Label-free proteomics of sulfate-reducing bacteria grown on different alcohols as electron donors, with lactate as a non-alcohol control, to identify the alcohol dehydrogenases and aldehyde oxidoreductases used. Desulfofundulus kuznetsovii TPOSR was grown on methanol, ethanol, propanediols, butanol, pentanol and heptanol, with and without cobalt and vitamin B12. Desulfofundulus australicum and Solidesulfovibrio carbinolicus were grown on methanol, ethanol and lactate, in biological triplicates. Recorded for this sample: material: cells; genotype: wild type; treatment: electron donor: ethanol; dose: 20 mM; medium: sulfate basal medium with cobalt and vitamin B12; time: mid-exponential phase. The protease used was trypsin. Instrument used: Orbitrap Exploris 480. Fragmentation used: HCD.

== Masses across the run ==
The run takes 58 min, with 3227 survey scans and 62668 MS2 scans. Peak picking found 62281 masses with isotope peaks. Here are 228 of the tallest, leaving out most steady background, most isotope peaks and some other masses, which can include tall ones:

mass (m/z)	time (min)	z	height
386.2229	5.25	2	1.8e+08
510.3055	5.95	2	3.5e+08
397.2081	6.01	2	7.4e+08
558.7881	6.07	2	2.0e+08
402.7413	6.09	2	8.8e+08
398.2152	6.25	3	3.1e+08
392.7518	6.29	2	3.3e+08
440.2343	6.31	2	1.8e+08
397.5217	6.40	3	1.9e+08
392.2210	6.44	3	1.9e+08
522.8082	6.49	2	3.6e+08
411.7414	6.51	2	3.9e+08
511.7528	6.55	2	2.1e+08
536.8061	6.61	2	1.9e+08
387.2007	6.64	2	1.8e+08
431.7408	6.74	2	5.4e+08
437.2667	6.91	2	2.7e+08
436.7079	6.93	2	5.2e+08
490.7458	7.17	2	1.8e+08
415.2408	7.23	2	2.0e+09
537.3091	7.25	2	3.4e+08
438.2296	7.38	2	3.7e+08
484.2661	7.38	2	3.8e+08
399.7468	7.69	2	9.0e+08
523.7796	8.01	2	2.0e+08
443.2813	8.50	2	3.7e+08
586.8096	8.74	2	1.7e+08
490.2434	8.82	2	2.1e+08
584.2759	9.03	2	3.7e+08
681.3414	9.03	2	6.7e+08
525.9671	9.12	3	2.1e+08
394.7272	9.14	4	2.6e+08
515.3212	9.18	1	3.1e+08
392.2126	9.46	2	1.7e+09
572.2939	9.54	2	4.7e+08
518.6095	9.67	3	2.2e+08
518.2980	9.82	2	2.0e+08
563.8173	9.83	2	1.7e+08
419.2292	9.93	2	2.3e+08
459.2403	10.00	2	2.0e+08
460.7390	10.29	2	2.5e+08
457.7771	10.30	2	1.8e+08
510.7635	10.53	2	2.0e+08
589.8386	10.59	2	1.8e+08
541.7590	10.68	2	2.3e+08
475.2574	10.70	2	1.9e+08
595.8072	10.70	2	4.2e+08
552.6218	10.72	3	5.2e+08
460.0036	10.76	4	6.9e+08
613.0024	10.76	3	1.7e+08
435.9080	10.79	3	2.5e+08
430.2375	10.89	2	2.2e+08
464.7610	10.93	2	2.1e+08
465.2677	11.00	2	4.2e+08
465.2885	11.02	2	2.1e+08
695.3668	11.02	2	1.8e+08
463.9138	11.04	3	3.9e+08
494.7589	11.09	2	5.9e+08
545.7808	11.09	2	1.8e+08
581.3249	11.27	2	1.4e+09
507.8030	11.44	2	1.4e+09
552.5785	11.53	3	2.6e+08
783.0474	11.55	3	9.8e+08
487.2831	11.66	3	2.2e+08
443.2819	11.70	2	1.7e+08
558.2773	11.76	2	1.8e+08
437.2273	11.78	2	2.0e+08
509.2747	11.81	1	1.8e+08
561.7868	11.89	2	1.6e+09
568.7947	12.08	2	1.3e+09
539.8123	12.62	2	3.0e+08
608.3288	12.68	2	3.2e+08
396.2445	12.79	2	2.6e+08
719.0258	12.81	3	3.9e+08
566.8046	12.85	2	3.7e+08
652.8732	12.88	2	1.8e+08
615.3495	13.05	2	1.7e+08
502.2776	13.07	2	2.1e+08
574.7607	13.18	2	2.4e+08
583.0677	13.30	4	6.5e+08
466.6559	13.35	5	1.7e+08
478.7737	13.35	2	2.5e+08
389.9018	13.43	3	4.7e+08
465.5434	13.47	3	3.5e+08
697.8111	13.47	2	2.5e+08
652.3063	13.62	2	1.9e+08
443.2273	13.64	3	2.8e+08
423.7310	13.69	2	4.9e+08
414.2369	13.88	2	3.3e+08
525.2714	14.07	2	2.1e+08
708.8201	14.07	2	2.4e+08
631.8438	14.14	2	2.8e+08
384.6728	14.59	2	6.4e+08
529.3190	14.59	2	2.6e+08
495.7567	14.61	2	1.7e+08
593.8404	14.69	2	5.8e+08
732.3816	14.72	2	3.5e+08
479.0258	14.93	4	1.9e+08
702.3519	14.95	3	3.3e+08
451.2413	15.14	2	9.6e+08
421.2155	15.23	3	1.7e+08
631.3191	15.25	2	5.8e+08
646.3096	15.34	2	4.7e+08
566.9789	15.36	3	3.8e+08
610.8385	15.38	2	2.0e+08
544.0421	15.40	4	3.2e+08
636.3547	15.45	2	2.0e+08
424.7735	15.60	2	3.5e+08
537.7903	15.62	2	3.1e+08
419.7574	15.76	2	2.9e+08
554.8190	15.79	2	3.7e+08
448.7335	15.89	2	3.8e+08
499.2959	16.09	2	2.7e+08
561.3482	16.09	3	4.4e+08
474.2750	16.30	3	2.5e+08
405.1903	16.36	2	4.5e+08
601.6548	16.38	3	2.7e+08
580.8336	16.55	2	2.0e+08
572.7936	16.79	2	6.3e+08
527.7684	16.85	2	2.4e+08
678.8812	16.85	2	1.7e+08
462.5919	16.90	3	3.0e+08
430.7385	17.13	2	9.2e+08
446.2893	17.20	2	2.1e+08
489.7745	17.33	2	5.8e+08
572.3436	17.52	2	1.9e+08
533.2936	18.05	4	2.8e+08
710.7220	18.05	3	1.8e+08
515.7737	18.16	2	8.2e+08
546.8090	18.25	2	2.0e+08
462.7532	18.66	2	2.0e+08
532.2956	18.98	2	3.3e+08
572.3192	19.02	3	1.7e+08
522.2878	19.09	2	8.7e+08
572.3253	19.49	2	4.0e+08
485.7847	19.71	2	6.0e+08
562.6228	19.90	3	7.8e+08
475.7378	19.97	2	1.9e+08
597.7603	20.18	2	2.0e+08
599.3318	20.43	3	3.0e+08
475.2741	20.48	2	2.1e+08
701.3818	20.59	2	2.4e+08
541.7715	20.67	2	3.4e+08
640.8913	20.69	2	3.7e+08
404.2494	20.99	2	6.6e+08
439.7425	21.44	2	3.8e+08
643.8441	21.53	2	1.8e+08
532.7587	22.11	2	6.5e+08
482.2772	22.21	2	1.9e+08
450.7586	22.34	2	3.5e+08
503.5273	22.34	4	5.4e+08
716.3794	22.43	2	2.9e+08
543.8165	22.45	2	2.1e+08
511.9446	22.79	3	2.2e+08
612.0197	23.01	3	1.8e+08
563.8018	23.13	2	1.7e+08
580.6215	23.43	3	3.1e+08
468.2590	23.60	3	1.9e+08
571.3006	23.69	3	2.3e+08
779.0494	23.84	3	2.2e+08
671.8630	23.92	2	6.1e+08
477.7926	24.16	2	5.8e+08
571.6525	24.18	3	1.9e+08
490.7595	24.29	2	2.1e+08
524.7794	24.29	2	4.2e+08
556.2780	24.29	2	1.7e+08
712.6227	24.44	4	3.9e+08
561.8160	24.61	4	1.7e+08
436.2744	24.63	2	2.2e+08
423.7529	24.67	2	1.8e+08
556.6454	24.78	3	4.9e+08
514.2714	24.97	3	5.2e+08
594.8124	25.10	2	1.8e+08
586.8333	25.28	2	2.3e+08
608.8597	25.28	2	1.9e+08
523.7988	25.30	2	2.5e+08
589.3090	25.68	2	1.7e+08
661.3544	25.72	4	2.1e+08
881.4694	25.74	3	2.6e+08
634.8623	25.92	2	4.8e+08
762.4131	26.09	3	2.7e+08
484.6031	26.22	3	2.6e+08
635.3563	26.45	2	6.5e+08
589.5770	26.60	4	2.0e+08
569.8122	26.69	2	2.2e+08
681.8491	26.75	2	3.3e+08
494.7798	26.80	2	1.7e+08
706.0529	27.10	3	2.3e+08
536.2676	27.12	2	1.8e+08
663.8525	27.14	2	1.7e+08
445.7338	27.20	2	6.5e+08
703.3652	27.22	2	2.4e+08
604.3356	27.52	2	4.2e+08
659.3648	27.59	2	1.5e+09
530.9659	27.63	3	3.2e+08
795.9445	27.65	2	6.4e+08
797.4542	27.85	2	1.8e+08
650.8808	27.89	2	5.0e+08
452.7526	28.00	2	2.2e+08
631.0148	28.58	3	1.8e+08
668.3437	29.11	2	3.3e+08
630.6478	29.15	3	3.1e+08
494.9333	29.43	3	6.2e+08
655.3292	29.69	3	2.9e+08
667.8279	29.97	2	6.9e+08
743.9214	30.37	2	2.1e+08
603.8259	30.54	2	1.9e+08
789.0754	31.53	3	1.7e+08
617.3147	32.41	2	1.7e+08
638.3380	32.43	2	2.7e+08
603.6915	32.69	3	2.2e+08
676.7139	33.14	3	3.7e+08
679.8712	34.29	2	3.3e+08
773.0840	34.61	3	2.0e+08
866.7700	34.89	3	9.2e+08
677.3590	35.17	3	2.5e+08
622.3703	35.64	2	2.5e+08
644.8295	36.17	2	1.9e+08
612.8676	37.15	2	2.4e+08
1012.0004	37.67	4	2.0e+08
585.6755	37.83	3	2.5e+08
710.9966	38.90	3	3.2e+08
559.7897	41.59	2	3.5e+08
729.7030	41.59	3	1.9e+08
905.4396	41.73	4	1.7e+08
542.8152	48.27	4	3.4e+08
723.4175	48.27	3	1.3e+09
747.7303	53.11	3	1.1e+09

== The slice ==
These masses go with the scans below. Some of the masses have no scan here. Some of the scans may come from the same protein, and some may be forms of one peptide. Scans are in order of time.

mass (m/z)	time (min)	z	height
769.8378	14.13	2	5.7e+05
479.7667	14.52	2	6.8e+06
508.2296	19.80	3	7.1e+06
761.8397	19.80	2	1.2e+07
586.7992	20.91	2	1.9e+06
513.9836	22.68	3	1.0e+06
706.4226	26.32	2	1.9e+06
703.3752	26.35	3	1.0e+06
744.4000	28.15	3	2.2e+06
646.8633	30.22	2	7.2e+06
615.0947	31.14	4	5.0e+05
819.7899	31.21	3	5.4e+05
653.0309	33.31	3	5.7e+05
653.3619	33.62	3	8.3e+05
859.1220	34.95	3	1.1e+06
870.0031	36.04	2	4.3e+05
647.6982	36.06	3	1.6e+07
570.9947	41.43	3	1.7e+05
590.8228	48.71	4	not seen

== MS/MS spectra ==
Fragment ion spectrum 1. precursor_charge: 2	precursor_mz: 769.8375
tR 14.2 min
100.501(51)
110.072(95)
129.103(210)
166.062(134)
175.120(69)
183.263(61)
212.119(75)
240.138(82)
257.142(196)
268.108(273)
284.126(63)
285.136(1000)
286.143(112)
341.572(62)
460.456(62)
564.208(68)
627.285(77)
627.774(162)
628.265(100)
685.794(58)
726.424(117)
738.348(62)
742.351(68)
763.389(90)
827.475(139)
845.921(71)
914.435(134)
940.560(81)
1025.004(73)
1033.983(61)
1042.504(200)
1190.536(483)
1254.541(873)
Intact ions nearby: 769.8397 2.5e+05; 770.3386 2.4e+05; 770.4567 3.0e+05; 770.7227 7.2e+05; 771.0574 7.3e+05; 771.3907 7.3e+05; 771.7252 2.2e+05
Matched peaks: 627.285: y5, 1254.541: y12, 627.774: y12^2+, 285.136: b2 +FH, 129.103: y1-18, 1190.536: y12-64, 257.142: a2, 284.126: int(PGE), 110.072: imm H
Best hit: FHPGETAGDM[Oxidation]DFAK - 60%
Source protein: Phosphoglycerate kinase (pgk, A0A4P6HL23, Solidesulfovibrio carbinolicus), if the peptide is right

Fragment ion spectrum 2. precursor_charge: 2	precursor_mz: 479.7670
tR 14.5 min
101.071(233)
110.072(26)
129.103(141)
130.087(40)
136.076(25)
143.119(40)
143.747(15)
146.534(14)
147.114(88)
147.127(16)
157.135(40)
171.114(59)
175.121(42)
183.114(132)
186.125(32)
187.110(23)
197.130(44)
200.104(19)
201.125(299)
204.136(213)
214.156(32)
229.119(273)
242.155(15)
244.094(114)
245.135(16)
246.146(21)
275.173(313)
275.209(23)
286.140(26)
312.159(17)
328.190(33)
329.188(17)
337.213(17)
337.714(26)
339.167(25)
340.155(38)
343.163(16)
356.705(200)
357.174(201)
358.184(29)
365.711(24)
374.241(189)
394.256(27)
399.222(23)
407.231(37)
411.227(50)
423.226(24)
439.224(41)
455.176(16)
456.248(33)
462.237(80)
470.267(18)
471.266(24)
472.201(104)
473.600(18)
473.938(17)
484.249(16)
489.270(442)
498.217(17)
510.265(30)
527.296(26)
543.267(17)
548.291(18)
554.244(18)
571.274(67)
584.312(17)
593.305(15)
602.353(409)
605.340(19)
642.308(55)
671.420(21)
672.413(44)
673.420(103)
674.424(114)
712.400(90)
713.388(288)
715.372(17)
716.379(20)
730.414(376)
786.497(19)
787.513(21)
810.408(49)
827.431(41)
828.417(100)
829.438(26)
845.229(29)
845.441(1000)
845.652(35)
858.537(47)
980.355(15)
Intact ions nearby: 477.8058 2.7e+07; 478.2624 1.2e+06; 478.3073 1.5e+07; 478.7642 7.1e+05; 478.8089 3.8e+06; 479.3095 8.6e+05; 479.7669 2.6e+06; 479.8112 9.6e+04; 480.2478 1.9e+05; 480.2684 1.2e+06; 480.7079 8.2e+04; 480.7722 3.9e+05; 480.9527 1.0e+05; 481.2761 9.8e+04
Matched peaks: 147.114: y1 +K, 204.136: y2 +G, 275.173: y3 +A, 374.241: y4 +V, 489.270: y5 +D, 602.353: y6 +I, 730.414: y7 +Q, 365.711: y7^2+, 845.441: y8 +D, 423.226: y8^2+, 229.119: b2 +ID, 470.267: b4 +QI, 129.103: y1-18, 130.087: y1-17, 186.125: y2-18, 187.110: y2-17, 712.400: y7-18, 713.388: y7-17, 356.705: y7-18^2+, 827.431: y8-18, 828.417: y8-17, 339.167: b3-18, 340.155: b3-17, 201.125: a2, 329.188: a3, 143.119: int(VA-28), 171.114: int(VA), 244.094: int(DQ), 286.140: int(DVA), 328.190: int(IDV), 343.163: int(DVAG), 456.248: int(QIDV), 101.071: imm Q
Best hit: IDQIDVAGK - 99%
Source protein: Phosphoglycerate kinase (pgk, A0A4P6HL23, Solidesulfovibrio carbinolicus)

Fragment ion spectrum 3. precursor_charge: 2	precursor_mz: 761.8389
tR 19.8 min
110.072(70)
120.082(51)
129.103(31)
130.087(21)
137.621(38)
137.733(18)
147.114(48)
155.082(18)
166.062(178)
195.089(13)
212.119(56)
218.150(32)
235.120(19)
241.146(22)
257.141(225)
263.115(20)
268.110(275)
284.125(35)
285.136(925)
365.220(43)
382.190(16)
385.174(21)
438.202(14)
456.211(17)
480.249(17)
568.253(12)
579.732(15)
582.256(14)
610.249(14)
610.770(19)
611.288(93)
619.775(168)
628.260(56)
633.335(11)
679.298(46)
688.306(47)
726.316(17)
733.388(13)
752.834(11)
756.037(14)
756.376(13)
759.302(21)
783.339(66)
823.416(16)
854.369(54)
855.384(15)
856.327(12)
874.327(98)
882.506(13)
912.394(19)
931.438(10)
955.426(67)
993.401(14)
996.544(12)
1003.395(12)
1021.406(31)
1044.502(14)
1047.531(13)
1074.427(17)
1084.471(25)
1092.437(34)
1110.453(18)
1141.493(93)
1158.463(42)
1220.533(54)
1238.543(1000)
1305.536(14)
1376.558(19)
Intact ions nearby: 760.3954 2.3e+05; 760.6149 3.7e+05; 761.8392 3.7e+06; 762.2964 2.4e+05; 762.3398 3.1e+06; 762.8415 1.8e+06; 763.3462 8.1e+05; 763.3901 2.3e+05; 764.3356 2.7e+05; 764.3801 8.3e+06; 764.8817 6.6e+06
Matched peaks: 147.114: y1 +K, 218.150: y2 +A, 365.220: y3 +F, 480.249: y4 +D, 611.288: y5 +M, 726.316: y6 +D, 783.339: y7 +G, 854.369: y8 +A, 955.426: y9 +T, 1084.471: y10 +E, 1141.493: y11 +G, 1238.543: y12 +P, 619.775: y12^2+, 688.306: y13^2+ +H, 285.136: b2 +FH, 382.190: b3 +P, 568.253: b5 +GE, 912.394: b9, 1158.463: b11 +MD, 579.732: b11^2+, 1305.536: b12 +F, 1376.558: b13 +A, 129.103: y1-18, 130.087: y1-17, 1220.533: y12-18, 610.770: y12-18^2+, 679.298: y13-18^2+, 257.141: a2, 752.834: prec-18^2+, 155.082: int(PG), 235.120: int(HP), 284.125: int(PGE), 385.174: int(PGET), 456.211: int(PGETA), 110.072: imm H, 120.082: imm F
Best hit: FHPGETAGDMDFAK - 99%
Source protein: Phosphoglycerate kinase (pgk, A0A4P6HL23, Solidesulfovibrio carbinolicus)

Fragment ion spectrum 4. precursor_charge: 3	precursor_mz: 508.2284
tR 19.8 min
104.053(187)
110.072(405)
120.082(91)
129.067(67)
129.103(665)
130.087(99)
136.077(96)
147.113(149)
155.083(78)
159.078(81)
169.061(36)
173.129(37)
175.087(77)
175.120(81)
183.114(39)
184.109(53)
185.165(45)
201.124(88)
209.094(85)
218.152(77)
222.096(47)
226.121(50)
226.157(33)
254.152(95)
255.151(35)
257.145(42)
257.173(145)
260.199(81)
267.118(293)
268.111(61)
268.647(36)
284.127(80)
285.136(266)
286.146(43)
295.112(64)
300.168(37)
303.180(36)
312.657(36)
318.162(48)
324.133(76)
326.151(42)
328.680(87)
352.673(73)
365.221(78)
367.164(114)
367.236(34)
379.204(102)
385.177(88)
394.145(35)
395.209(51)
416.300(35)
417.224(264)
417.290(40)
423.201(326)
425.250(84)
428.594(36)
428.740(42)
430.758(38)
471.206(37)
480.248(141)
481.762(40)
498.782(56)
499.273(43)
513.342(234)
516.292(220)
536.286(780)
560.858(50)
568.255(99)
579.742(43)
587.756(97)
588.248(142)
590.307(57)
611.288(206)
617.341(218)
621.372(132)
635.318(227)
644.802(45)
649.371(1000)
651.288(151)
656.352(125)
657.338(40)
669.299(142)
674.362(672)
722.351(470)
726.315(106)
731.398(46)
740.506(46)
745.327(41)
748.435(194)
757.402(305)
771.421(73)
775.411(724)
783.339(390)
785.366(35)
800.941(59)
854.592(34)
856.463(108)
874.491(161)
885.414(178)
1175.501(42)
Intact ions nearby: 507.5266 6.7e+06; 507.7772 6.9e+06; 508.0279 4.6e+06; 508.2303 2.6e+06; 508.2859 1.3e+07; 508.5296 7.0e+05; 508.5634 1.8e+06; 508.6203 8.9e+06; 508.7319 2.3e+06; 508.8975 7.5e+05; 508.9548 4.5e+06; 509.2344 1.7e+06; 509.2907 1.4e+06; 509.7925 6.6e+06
The same neutral mass as scan 3, in a different charge state and at about the same time. The peaks in common include that scan's b5, y1, y2, y3, y4, y5, y6 and y7.
Matched peaks: 147.113: y1 +K, 218.152: y2 +A, 365.221: y3 +F, 183.114: y3^2+, 480.248: y4 +D, 611.288: y5 +M, 726.315: y6 +D, 783.339: y7 +G, 285.136: b2 +FH, 568.255: b5 +PGE, 669.299: b6 +T, 129.103: y1-18, 130.087: y1-17, 201.124: y2-17, 651.288: b6-18, 326.151: b6-18^2+, 257.145: a2, 284.127: int(PGE), 385.177: int(PGET), 394.145: int(MDF), 104.053: imm M, 110.072: imm H, 120.082: imm F
Best hit: FHPGETAGDMDFAK - 99%
Source protein: Phosphoglycerate kinase (pgk, A0A4P6HL23, Solidesulfovibrio carbinolicus)

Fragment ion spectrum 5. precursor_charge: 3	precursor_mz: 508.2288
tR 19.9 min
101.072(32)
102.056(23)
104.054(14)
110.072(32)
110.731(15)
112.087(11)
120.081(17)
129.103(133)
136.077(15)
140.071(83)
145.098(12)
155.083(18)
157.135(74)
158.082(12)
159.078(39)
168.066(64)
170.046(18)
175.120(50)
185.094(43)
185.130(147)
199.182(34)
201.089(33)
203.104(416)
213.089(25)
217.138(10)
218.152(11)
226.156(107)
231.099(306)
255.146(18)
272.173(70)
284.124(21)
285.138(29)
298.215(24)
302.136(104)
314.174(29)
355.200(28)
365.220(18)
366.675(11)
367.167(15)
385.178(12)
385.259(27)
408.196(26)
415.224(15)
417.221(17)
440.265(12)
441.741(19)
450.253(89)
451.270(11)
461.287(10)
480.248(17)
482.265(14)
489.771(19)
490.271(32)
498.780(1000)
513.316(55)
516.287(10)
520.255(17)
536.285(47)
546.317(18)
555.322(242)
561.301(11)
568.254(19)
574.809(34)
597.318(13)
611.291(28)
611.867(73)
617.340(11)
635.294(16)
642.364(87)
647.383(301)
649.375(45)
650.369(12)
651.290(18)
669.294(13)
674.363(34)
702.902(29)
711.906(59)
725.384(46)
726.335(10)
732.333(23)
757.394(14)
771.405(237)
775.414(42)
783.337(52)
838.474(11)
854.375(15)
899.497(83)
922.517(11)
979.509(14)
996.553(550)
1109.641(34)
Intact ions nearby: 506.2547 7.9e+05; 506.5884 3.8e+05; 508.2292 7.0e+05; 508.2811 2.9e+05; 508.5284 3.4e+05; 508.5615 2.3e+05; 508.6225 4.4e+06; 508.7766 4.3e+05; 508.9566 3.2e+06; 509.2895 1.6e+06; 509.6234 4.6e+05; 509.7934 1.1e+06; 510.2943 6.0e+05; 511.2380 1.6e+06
Same precursor as scan 4 and at about the same time. The peaks in common include scan 4's b2, b5, y2, y3, y4, y5 and y7.
Matched peaks: 218.152: y2 +AK, 365.220: y3 +F, 480.248: y4 +D, 611.291: y5 +M, 783.337: y7 +GD, 854.375: y8 +A, 285.138: b2 +FH, 568.254: b5 +PGE, 129.103: y1-18, 651.290: b6-18, 102.056: imm E, 104.054: imm M, 110.072: imm H, 120.081: imm F
Best hit: FHPGETAGDMDFAK - 90%
Source protein: Phosphoglycerate kinase (pgk, A0A4P6HL23, Solidesulfovibrio carbinolicus)
Probable co-eluting peptide: TEALLPKEEQIPR/3 at m/z 508.62, with 175.120: y1, 231.099: b2, 272.173: y2, 302.136: b3, 385.259: y3, 415.224: b4, 513.316: y4, 642.364: y5, 771.405: y6, 899.497: y7, 996.553: y8, 1109.641: y9

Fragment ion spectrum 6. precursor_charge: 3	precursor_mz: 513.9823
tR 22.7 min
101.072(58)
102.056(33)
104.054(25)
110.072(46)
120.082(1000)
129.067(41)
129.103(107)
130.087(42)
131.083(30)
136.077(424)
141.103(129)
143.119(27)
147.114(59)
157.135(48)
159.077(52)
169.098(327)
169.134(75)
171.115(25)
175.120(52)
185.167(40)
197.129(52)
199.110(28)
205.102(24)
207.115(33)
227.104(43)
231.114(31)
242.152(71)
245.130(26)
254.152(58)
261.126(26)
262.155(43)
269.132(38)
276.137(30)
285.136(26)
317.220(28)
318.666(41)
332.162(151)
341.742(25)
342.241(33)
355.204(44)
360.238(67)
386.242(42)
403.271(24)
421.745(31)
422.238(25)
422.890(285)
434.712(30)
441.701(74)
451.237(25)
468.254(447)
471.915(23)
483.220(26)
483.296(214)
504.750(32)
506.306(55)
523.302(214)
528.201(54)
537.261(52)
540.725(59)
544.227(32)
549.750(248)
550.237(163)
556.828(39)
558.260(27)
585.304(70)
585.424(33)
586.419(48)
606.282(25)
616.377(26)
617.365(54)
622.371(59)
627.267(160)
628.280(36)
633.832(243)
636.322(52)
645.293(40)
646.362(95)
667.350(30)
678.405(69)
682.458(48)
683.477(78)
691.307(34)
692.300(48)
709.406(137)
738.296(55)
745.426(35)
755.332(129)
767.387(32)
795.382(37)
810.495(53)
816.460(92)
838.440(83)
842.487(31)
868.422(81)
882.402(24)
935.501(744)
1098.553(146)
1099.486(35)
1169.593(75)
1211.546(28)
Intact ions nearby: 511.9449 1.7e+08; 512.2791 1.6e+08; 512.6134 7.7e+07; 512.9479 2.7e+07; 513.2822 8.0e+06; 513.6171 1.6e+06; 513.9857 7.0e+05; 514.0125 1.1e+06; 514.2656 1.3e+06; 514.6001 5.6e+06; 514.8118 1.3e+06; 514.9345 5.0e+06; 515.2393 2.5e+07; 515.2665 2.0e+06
Matched peaks: 147.114: y1 +K, 403.271: y4 +AGK, 617.365: y6 +DV, 678.405: y12^2+, 810.495: b7, 129.103: y1-18, 130.087: y1-17, 386.242: y4-17, 157.135: a2, 101.072: imm Q
Best hit: ALIRIDQIDVAGKK - 90%
Source protein: Phosphoglycerate kinase (pgk, A0A4P6HL23, Solidesulfovibrio carbinolicus)
Probable co-eluting peptide: GAFPAYPESVYGKR/3 at m/z 514.60, with 129.067: b2, 175.120: y1, 276.137: b3, 360.238: y3, 523.302: y4, 622.371: y5, 709.406: y6, 935.501: y8

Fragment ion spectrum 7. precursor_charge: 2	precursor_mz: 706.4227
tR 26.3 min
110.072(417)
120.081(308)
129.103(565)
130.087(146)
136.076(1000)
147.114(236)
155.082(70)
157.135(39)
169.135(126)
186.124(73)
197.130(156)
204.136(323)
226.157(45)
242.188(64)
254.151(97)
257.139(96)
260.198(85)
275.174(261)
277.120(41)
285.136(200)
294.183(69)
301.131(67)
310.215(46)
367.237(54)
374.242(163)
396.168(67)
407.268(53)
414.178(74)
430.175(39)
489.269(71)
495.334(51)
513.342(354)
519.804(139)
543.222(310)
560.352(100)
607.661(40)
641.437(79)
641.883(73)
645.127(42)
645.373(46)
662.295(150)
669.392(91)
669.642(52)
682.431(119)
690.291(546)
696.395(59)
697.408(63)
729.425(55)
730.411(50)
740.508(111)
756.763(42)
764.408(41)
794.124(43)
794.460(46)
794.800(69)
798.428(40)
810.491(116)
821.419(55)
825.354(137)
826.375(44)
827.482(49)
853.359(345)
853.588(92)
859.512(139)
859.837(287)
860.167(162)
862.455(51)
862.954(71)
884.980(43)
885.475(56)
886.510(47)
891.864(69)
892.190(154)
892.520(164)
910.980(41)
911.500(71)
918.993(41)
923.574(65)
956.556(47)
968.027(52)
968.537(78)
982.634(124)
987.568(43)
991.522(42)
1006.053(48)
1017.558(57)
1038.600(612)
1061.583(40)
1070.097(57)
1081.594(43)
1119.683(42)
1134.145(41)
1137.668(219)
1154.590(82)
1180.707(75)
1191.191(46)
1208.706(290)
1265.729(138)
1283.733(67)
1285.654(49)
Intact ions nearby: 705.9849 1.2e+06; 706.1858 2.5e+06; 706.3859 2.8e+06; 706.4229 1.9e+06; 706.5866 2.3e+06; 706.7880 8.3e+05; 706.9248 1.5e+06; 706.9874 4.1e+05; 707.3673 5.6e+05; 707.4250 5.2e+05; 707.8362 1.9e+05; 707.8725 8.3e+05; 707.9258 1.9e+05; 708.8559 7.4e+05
Compared with scan 6, this peptide measures about 128.09 Da lighter. Shared peaks include that scan's b7 and y1. Moved by the same mass: that scan's y4 to 275.174 (y3 here), y6 to 489.269 (y5 here).
Matched peaks: 147.114: y1 +K, 204.136: y2 +G, 275.174: y3 +A, 374.242: y4 +V, 489.269: y5 +D, 730.411: y7 +QI, 682.431: b6, 810.491: b7 +Q, 923.574: b8 +I, 1038.600: b9 +D, 519.804: b9^2+, 1137.668: b10 +V, 1208.706: b11 +A, 1265.729: b12 +G, 129.103: y1-18, 130.087: y1-17, 186.124: y2-18, 157.135: a2, 1180.707: a11
Best hit: ALIRIDQIDVAGK - 99%
Source protein: Phosphoglycerate kinase (pgk, A0A4P6HL23, Solidesulfovibrio carbinolicus)

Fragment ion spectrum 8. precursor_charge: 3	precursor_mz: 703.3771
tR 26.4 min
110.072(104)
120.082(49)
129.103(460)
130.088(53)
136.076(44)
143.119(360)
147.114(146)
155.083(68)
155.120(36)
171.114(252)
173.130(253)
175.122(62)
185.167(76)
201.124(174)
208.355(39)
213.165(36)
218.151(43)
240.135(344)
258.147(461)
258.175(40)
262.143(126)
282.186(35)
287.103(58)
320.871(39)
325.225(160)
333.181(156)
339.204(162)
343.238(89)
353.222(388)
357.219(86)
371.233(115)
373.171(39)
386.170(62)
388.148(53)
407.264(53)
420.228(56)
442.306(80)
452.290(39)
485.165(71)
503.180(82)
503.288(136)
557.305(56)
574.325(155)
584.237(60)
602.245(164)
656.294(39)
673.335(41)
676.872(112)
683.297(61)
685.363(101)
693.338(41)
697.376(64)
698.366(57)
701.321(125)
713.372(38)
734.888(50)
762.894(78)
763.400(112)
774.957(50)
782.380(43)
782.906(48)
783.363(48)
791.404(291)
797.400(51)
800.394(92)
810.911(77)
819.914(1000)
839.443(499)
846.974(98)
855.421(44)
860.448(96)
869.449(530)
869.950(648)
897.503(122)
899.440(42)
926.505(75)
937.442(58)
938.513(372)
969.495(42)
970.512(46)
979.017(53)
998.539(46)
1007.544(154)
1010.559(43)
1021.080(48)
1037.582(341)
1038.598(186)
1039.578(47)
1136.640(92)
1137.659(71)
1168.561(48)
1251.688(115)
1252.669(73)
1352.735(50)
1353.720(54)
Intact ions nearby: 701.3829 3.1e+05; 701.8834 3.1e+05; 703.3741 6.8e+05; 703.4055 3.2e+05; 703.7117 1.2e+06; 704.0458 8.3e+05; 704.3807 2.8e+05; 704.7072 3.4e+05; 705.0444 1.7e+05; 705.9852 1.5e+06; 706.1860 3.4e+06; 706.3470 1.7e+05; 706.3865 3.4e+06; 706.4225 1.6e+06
Matched peaks: 147.114: y1 +K, 262.143: y2 +D, 333.181: y3 +A, 503.288: y5 +GL, 574.325: y6 +A, 839.443: y8 +HQ, 420.228: y8^2+, 938.513: y9 +V, 1037.582: y10 +V, 1136.640: y11 +V, 1251.688: y12 +D, 1352.735: y13 +T, 676.872: y13^2+, 762.894: y15^2+ +GD, 791.404: y16^2+ +G, 819.914: y17^2+ +G, 869.449: y18^2+ +V, 969.495: y20^2+ +SI, 171.114: b2 +GL, 258.147: b3 +S, 371.233: b4 +I, 129.103: y1-18, 130.088: y1-17, 557.305: y6-17, 685.363: y7-17, 810.911: y17-18^2+, 860.448: y18-18^2+, 240.135: b3-18, 353.222: b4-18, 452.290: b5-18, 143.119: a2, 343.238: a4, 697.376: prec-18^3+, 173.130: int(LS-28), 201.124: int(LS), 287.103: int(GGGD), 357.219: int(SIVG), 110.072: imm H, 763.400: y15^2+ isotope, 869.950: y18^2+ isotope
Best hit: GLSIVGGGDTDVVVHQAGLADK - 99%
Source protein: Phosphoglycerate kinase (pgk, A0A4P6HL23, Solidesulfovibrio carbinolicus)

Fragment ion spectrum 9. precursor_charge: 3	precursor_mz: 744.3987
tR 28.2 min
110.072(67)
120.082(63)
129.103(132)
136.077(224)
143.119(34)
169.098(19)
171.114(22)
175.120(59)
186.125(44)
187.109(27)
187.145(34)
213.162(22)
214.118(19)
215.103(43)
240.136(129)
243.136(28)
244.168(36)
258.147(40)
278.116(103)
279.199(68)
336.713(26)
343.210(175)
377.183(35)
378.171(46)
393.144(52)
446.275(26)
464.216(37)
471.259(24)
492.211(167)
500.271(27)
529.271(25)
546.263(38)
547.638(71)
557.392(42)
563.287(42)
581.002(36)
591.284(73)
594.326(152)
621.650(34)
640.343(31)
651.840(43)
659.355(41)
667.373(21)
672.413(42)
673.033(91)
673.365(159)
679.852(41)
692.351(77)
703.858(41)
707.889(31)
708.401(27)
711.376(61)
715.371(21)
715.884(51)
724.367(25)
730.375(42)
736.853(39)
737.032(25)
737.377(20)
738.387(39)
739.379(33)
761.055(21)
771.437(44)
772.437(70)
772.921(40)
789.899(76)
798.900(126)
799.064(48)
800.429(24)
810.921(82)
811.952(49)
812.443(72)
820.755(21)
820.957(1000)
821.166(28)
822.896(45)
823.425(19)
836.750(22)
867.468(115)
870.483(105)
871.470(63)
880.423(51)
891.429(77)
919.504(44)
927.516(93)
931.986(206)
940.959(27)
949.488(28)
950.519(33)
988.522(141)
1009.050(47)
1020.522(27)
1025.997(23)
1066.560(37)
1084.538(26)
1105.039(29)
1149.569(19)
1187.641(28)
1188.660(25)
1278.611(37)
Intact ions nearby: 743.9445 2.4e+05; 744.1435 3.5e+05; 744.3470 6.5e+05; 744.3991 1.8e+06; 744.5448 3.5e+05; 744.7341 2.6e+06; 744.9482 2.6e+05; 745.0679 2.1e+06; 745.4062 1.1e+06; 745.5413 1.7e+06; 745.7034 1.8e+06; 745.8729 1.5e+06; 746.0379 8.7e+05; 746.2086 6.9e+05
Matched peaks: 175.120: y1 +R, 557.392: y4 +LRI, 279.199: y4^2+, 672.413: y5 +D, 336.713: y5^2+, 1187.641: y10, 594.326: y10^2+, 651.840: y11^2+ +D, 715.884: y12^2+ +K, 772.437: y13^2+ +L, 820.957: y14^2+ +P, 870.483: y15^2+ +V, 927.516: y16^2+ +N, 1009.050: y17^2+ +Y, 673.033: y17^3+, 1066.560: y18^2+ +D, 711.376: y18^3+, 215.103: b2 +VD, 378.171: b3 +Y, 492.211: b4 +N, 591.284: b5 +V, 871.470: y7-17, 811.952: y14-18^2+, 812.443: y14-17^2+, 1084.538: b10-17, 1020.522: b18-17^2+, 187.109: a2, 464.216: a4, 563.287: a5, 738.387: prec-18^3+, 186.125: int(NV-28), 214.118: int(NV), 243.136: int(EI), 278.116: int(YN), 377.183: int(YNV), 393.144: int(DYN), 136.077: imm Y, 673.365: y17^3+ isotope
Best hit: VDYNVPLKDGEITDDLRIR - 99%
Source protein: Phosphoglycerate kinase (pgk, A0A4P6HL23, Solidesulfovibrio carbinolicus)
Probable co-eluting peptide: GTVIEITLKEEAKEYADPAR/3 at m/z 745.06, with 258.147: b3, 343.210: y3, 500.271: b5, 1278.611: y11

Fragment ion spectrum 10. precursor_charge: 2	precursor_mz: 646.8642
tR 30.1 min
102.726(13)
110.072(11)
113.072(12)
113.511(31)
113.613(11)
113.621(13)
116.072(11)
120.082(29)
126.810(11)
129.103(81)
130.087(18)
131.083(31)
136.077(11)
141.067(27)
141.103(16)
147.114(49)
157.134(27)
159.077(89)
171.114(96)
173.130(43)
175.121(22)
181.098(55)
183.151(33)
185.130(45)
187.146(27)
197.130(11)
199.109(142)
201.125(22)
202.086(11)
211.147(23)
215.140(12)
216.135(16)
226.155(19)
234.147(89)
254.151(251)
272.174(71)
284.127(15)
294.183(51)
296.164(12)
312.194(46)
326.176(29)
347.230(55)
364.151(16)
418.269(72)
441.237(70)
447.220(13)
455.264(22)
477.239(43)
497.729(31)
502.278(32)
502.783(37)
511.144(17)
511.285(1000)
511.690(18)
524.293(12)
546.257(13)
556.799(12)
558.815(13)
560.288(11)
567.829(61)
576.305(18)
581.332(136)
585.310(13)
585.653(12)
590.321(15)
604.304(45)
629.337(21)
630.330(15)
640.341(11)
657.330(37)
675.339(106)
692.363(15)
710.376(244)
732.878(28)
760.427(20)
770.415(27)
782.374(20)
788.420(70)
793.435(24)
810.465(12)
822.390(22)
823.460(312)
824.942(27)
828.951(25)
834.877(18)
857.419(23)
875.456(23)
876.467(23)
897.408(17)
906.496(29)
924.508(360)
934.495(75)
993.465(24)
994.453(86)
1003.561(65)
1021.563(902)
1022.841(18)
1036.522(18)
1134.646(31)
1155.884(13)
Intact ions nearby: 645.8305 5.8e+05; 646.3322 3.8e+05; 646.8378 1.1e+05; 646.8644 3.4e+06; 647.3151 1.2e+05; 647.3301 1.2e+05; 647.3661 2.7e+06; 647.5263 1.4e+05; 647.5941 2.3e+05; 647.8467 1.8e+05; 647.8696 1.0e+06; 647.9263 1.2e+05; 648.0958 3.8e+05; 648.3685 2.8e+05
Matched peaks: 147.114: y1 +K, 234.147: y2 +S, 347.230: y3 +L, 418.269: y4 +A, 581.332: y5 +Y, 710.376: y6 +E, 823.460: y7 +I, 924.508: y8 +T, 1021.563: y9 +P, 511.285: y9^2+, 1134.646: y10 +L, 567.829: y10^2+, 159.077: b2 +AS, 875.456: b8, 129.103: y1-18, 130.087: y1-17, 216.135: y2-18, 692.363: y6-18, 906.496: y8-18, 502.278: y9-18^2+, 141.067: b2-18, 254.151: b3-18, 131.083: a2, 157.134: int(AL-28), 171.114: int(PT-28), 173.130: int(SL-28), 181.098: int(PT-18), 183.151: int(LP-28), 185.130: int(AL), 187.146: int(TI-28), 197.130: int(TI-18), 199.109: int(PT), 201.125: int(SL), 211.147: int(LP), 215.140: int(TI), 294.183: int(LPT-18), 312.194: int(LPT), 364.151: int(EYA), 441.237: int(PTIE), 477.239: int(IEYA), 604.304: int(PTIEY), 675.339: int(PTIEYA), 136.077: imm Y, 502.783: y9-18^2+ isotope, 876.467: b8 isotope
Best hit: ASLPTIEYALSK - 99%
Source protein: Phosphoglycerate kinase (pgk, A0A4P6HL23, Solidesulfovibrio carbinolicus)

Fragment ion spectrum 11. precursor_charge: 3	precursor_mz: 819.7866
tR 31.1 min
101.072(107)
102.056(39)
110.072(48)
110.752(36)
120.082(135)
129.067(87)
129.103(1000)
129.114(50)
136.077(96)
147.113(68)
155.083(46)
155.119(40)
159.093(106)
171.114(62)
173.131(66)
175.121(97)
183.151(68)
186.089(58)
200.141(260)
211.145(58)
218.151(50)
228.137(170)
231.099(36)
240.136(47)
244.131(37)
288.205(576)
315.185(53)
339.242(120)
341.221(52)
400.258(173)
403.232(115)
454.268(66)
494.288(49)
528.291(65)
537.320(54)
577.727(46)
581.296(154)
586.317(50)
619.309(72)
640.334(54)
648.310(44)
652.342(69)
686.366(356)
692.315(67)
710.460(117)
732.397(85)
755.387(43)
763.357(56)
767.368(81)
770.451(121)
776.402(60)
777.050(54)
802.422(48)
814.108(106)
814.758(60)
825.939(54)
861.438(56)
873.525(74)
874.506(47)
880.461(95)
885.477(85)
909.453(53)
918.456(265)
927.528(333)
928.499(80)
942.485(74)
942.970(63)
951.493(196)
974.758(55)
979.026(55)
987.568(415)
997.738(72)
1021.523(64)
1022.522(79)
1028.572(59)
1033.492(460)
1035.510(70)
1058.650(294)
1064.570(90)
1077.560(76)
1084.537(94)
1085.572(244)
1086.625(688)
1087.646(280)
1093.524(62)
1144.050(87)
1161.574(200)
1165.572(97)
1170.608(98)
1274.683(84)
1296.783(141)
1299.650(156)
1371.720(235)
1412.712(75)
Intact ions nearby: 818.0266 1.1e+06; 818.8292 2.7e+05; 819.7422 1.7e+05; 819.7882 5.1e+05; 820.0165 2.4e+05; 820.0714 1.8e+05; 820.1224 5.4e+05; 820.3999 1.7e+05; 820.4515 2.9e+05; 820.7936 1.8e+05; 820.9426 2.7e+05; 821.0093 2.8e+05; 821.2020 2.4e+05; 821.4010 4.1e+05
Matched peaks: 175.121: y1 +R, 288.205: y2 +L, 403.232: y3 +D, 619.309: y5 +TD, 732.397: y6 +I, 861.438: y7 +E, 918.456: y8 +G, 1033.492: y9 +D, 1161.574: y10 +K, 581.296: y10^2+, 1274.683: y11 +L, 1371.720: y12 +P, 686.366: y12^2+, 710.460: b6, 873.525: b7 +Y, 987.568: b8 +N, 494.288: b8^2+, 1086.625: b9 +V, 1296.783: b11 +PL, 770.451: b13^2+ +KD, 1085.572: b19^2+, 1058.650: a9, 814.108: prec-17^3+, 183.151: int(PL-28), 211.145: int(PL), 244.131: int(KD), 339.242: int(PLK), 454.268: int(PLKD), 640.334: int(PLKDGE), 102.056: imm E, 129.114: imm R, 136.077: imm Y
Best hit: LLIRVDYNVPLKDGEITDDLR - 99%
Source protein: Phosphoglycerate kinase (pgk, A0A4P6HL23, Solidesulfovibrio carbinolicus)

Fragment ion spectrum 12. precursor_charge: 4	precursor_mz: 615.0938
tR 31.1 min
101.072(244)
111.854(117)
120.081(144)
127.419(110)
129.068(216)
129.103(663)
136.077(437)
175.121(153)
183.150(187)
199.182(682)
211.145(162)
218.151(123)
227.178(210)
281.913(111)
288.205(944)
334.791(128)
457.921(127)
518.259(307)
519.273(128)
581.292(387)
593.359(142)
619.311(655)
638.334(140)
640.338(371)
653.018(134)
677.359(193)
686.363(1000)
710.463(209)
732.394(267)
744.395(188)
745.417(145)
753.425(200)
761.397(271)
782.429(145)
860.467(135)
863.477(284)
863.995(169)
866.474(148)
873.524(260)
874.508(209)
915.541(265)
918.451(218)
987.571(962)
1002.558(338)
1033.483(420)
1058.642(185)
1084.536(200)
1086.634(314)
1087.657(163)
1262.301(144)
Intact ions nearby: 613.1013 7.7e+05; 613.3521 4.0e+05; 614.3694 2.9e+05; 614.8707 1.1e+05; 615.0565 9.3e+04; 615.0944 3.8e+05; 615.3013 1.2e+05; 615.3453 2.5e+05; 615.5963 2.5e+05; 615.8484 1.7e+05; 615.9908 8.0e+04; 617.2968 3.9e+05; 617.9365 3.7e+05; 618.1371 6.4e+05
The same neutral mass as scan 11, at another charge and at about the same time. Shared peaks include that scan's y1, y2, y5, y6, y8, y9, y10^2+ and y12^2+.
Matched peaks: 175.121: y1 +R, 288.205: y2 +L, 518.259: y4 +DD, 619.311: y5 +T, 732.394: y6 +I, 918.451: y8 +GE, 1033.483: y9 +D, 581.292: y10^2+ +K, 686.363: y12^2+ +PL, 744.395: y19^3+, 227.178: b2 +LL, 710.463: b6, 873.524: b7 +Y, 987.571: b8 +N, 1086.634: b9 +V, 863.477: b15^2+, 677.359: y12-18^2+, 199.182: a2, 1058.642: a9, 183.150: int(PL-28), 211.145: int(PL), 136.077: imm Y
Best hit: LLIRVDYNVPLKDGEITDDLR - 99%
Source protein: Phosphoglycerate kinase (pgk, A0A4P6HL23, Solidesulfovibrio carbinolicus)

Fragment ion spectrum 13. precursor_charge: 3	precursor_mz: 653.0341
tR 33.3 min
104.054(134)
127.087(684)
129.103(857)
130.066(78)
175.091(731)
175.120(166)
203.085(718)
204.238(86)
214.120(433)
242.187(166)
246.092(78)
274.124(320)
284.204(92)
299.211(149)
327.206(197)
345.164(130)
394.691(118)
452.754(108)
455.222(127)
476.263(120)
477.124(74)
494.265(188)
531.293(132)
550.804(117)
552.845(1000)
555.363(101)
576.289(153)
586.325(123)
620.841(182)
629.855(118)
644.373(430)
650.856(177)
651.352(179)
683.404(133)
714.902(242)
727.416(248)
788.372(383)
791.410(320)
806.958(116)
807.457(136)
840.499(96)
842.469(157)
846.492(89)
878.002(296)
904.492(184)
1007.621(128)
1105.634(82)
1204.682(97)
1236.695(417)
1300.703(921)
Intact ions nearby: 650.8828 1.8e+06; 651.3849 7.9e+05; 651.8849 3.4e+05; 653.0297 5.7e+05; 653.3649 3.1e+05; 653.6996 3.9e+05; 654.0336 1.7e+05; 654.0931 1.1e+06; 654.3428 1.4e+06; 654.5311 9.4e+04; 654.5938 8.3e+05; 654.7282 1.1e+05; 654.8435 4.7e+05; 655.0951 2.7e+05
Matched peaks: 175.120: y1 +R, 531.293: y4 +ENL, 644.373: y5 +L, 791.410: y6 +M[Oxidation], 904.492: y7 +L, 452.754: y7^2+, 1300.703: y11, 650.856: y11^2+, 714.902: y12^2+ +K, 806.958: y14^2+ +AL, 842.469: y15^2+ +A, 878.002: y16^2+ +A, 203.085: b2 +AM, 274.124: b3 +A, 345.164: b4 +A, 727.416: y6-64, 840.499: y7-64, 175.091: a2, 214.120: int(AAA), 242.187: int(LK), 327.206: int(AAAL), 104.054: imm M, 651.352: y11^2+ isotope, 807.457: y14^2+ isotope
Best hit: AMAAALKPGEILM[Oxidation]LENLR - 90%
Source protein: Phosphoglycerate kinase (pgk, A0A4P6HL23, Solidesulfovibrio carbinolicus)

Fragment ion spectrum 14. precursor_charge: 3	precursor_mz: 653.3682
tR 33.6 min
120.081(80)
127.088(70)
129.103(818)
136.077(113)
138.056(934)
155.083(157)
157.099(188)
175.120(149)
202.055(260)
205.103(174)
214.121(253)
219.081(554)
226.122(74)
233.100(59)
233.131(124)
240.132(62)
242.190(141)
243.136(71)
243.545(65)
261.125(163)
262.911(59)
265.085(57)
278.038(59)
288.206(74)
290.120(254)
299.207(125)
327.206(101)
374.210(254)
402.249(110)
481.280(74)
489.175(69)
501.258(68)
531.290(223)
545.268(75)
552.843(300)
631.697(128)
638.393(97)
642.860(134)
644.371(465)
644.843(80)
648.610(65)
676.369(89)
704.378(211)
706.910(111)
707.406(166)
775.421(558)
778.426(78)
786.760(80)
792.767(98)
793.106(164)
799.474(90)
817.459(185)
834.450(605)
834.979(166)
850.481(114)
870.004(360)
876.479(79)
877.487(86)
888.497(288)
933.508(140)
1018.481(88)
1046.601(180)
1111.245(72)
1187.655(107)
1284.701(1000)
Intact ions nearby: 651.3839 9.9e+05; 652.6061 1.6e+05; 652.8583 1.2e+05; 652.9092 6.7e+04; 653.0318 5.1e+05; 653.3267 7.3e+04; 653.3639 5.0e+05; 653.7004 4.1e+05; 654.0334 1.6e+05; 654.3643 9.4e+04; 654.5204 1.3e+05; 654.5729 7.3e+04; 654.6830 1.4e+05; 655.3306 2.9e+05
Matched peaks: 175.120: y1 +R, 288.206: y2 +L, 402.249: y3 +N, 531.290: y4 +E, 644.371: y5 +L, 775.421: y6 +M, 888.497: y7 +L, 1187.655: y10 +GEI, 1284.701: y11 +P, 642.860: y11^2+, 706.910: y12^2+ +K, 870.004: y16^2+, 219.081: b2 +AM[Oxidation], 290.120: b3 +A, 545.268: b6 +AAL, 778.426: b15^2+, 155.083: b2-64, 226.122: b3-64, 481.280: b6-64, 631.697: prec-64^3+, 214.121: int(AAA), 327.206: int(AAAL), 707.406: y12^2+ isotope
Best hit: AM[Oxidation]AAALKPGEILMLENLR isolated at M+1 - 90%
Source protein: Phosphoglycerate kinase (pgk, A0A4P6HL23, Solidesulfovibrio carbinolicus)

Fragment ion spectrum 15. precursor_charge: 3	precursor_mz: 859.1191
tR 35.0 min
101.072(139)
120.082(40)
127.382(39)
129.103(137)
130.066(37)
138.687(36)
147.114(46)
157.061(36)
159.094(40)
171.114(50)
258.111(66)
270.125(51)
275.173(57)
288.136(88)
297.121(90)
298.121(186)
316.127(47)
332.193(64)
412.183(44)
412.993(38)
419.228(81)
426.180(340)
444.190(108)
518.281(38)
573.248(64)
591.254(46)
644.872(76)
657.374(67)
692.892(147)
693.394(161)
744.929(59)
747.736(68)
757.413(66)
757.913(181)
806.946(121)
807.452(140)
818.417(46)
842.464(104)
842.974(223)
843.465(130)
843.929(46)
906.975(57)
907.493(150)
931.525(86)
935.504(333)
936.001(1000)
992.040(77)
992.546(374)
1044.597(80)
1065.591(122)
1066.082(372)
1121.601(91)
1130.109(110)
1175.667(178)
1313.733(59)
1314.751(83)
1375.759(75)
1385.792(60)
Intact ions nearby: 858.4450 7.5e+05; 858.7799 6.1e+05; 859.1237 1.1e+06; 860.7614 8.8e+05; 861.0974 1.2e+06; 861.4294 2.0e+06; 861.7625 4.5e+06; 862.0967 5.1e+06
Matched peaks: 147.114: y1 +K, 275.173: y3 +GA, 332.193: y4 +G, 419.228: y5 +S, 1313.733: y13, 657.374: y13^2+, 692.892: y14^2+ +A, 757.413: y15^2+ +E, 806.946: y16^2+ +V, 842.464: y17^2+ +A, 906.975: y18^2+ +E, 935.504: y19^2+ +G, 992.040: y20^2+ +L, 1065.591: y21^2+ +F, 316.127: b2 +EW, 444.190: b3 +Q, 591.254: b4 +F, 129.103: y1-18, 298.121: b2-18, 426.180: b3-18, 573.248: b4-18, 288.136: a2, 258.111: int(GEA), 101.072: imm Q, 120.082: imm F, 159.094: imm W, 693.394: y14^2+ isotope, 757.913: y15^2+ isotope, 807.452: y16^2+ isotope, 936.001: y19^2+ isotope, 992.546: y20^2+ isotope
Best hit: EWQFLGEAVEAPQRPFVAVSGGAK isolated at M+2 - 99%
Source protein: Phosphoglycerate kinase (pgk, A0A4P6HL23, Solidesulfovibrio carbinolicus)

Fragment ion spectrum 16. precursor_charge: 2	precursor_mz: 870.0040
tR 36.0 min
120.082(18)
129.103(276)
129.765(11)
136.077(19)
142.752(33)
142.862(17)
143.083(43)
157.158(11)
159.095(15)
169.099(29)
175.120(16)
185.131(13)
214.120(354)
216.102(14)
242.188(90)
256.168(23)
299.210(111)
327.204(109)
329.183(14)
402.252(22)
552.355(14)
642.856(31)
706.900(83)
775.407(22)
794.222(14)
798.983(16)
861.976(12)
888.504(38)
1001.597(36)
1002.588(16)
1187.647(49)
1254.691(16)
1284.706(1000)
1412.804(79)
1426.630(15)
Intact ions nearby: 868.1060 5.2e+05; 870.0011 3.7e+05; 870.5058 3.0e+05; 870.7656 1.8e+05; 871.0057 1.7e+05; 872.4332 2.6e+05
Matched peaks: 175.120: y1 +R, 402.252: y3 +NL, 888.504: y7, 1001.597: y8 +I, 1187.647: y10 +GE, 1284.706: y11 +P, 642.856: y11^2+, 1412.804: y12 +K, 706.900: y12^2+, 143.083: b2 +AA, 214.120: b3 +A, 327.204: b4 +L, 552.355: b6 +KP, 299.210: a4, 185.131: int(AL), 242.188: int(LK), 256.168: int(AAL)
Best hit: AAALKPGEILMLENLR - 99%
Source protein: Phosphoglycerate kinase (pgk, A0A4P6HL23, Solidesulfovibrio carbinolicus)

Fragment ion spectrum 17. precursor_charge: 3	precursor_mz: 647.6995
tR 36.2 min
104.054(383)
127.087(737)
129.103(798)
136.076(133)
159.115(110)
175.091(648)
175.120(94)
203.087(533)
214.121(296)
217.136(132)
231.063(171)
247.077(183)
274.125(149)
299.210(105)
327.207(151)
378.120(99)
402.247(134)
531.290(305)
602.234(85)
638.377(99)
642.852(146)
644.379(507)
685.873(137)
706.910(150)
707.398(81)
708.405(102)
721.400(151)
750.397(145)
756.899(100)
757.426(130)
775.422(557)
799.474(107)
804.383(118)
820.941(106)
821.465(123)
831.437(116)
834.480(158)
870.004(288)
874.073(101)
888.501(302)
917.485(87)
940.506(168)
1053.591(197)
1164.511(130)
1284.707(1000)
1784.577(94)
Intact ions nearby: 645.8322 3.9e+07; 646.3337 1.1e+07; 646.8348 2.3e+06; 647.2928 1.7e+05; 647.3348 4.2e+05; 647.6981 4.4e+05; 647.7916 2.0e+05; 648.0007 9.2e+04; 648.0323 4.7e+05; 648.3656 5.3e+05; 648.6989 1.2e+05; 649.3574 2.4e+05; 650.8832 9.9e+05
Relative to scan 13, this peptide measures about 16.00 Da lighter. The peaks in common include scan 13's b2, b3, y1, y4 and y5. Moved by the same mass, divided by the ion's charge: scan 13's y6 to 775.422, y7 to 888.501, y11 to 1284.707, y11^2+ to 642.852, y12^2+ to 706.910.
Matched peaks: 175.120: y1 +R, 402.247: y3 +NL, 531.290: y4 +E, 644.379: y5 +L, 775.422: y6 +M, 888.501: y7 +L, 1284.707: y11, 642.852: y11^2+, 706.910: y12^2+ +K, 834.480: y15^2+ +AAL, 870.004: y16^2+ +A, 203.087: b2 +AM, 274.125: b3 +A, 940.506: b10, 1053.591: b11 +I, 175.091: a2, 214.121: int(AAA), 327.207: int(AAAL), 104.054: imm M
Best hit: AMAAALKPGEILMLENLR - 99%
Source protein: Phosphoglycerate kinase (pgk, A0A4P6HL23, Solidesulfovibrio carbinolicus)

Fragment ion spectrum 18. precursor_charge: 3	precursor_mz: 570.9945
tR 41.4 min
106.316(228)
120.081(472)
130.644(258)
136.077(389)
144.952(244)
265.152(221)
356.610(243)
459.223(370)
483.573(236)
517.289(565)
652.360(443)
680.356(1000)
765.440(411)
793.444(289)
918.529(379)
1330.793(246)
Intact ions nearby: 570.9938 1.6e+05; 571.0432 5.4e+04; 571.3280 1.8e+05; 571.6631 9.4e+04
Matched peaks: 918.529: y8, 517.289: b5, 680.356: b6 +Y, 793.444: b7 +L, 652.360: a6, 765.440: a7, 459.223: int(PVDF), 120.081: imm F, 136.077: imm Y
Best hit: RGVGFYLPVDFIISK - 60%
Source protein: Phosphoglycerate kinase (pgk, A0A4P6HL23, Solidesulfovibrio carbinolicus), if the peptide is right

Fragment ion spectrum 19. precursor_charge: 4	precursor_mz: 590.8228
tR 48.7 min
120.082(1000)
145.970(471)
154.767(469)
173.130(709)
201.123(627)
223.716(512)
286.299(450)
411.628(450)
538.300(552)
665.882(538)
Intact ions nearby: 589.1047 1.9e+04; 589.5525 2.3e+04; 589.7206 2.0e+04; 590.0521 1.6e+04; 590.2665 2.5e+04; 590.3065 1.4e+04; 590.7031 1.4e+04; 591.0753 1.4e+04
Matched peaks: 538.300: y9^2+, 665.882: y12^2+ +AAL, 201.123: b2 +SL, 173.130: a2, 120.082: imm F
Best hit: SLVEPDLFEAALEIMAEAKKR - 60%
Source protein: Phosphoglycerate kinase (pgk, A0A4P6HL23, Solidesulfovibrio carbinolicus), if the peptide is right

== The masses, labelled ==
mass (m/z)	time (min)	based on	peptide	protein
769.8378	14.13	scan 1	FHPGETAGDM[Oxidation]DFAK (uncertain)	pgk, if the peptide is right
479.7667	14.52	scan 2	IDQIDVAGK	pgk
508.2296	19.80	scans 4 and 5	FHPGETAGDMDFAK	pgk
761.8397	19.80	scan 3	FHPGETAGDMDFAK	pgk
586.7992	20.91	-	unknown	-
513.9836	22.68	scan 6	ALIRIDQIDVAGKK	pgk
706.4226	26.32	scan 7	ALIRIDQIDVAGK	pgk
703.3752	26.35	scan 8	GLSIVGGGDTDVVVHQAGLADK	pgk
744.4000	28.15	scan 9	VDYNVPLKDGEITDDLRIR	pgk
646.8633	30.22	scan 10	ASLPTIEYALSK	pgk
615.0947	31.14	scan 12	LLIRVDYNVPLKDGEITDDLR	pgk
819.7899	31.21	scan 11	LLIRVDYNVPLKDGEITDDLR	pgk
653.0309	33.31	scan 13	AMAAALKPGEILM[Oxidation]LENLR	pgk
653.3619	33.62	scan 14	AM[Oxidation]AAALKPGEILMLENLR isolated at M+1	pgk
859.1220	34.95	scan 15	EWQFLGEAVEAPQRPFVAVSGGAK isolated at M+2	pgk
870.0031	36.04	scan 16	AAALKPGEILMLENLR	pgk
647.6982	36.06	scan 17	AMAAALKPGEILMLENLR	pgk
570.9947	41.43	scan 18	RGVGFYLPVDFIISK (uncertain)	pgk, if the peptide is right
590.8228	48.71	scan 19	SLVEPDLFEAALEIMAEAKKR (uncertain)	pgk, if the peptide is right

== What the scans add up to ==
- Scans 2, 3, 4, 5, 6, 7, 8, 9, 10, 11, 12, 13, 14, 15, 16 and 17: 11 peptides of Phosphoglycerate kinase (pgk, A0A4P6HL23, Solidesulfovibrio carbinolicus). These scans cover residues 2-50, 101-132, 175-198 and 348-369 of its 400 residues. Scans 1, 18 and 19 may belong here too.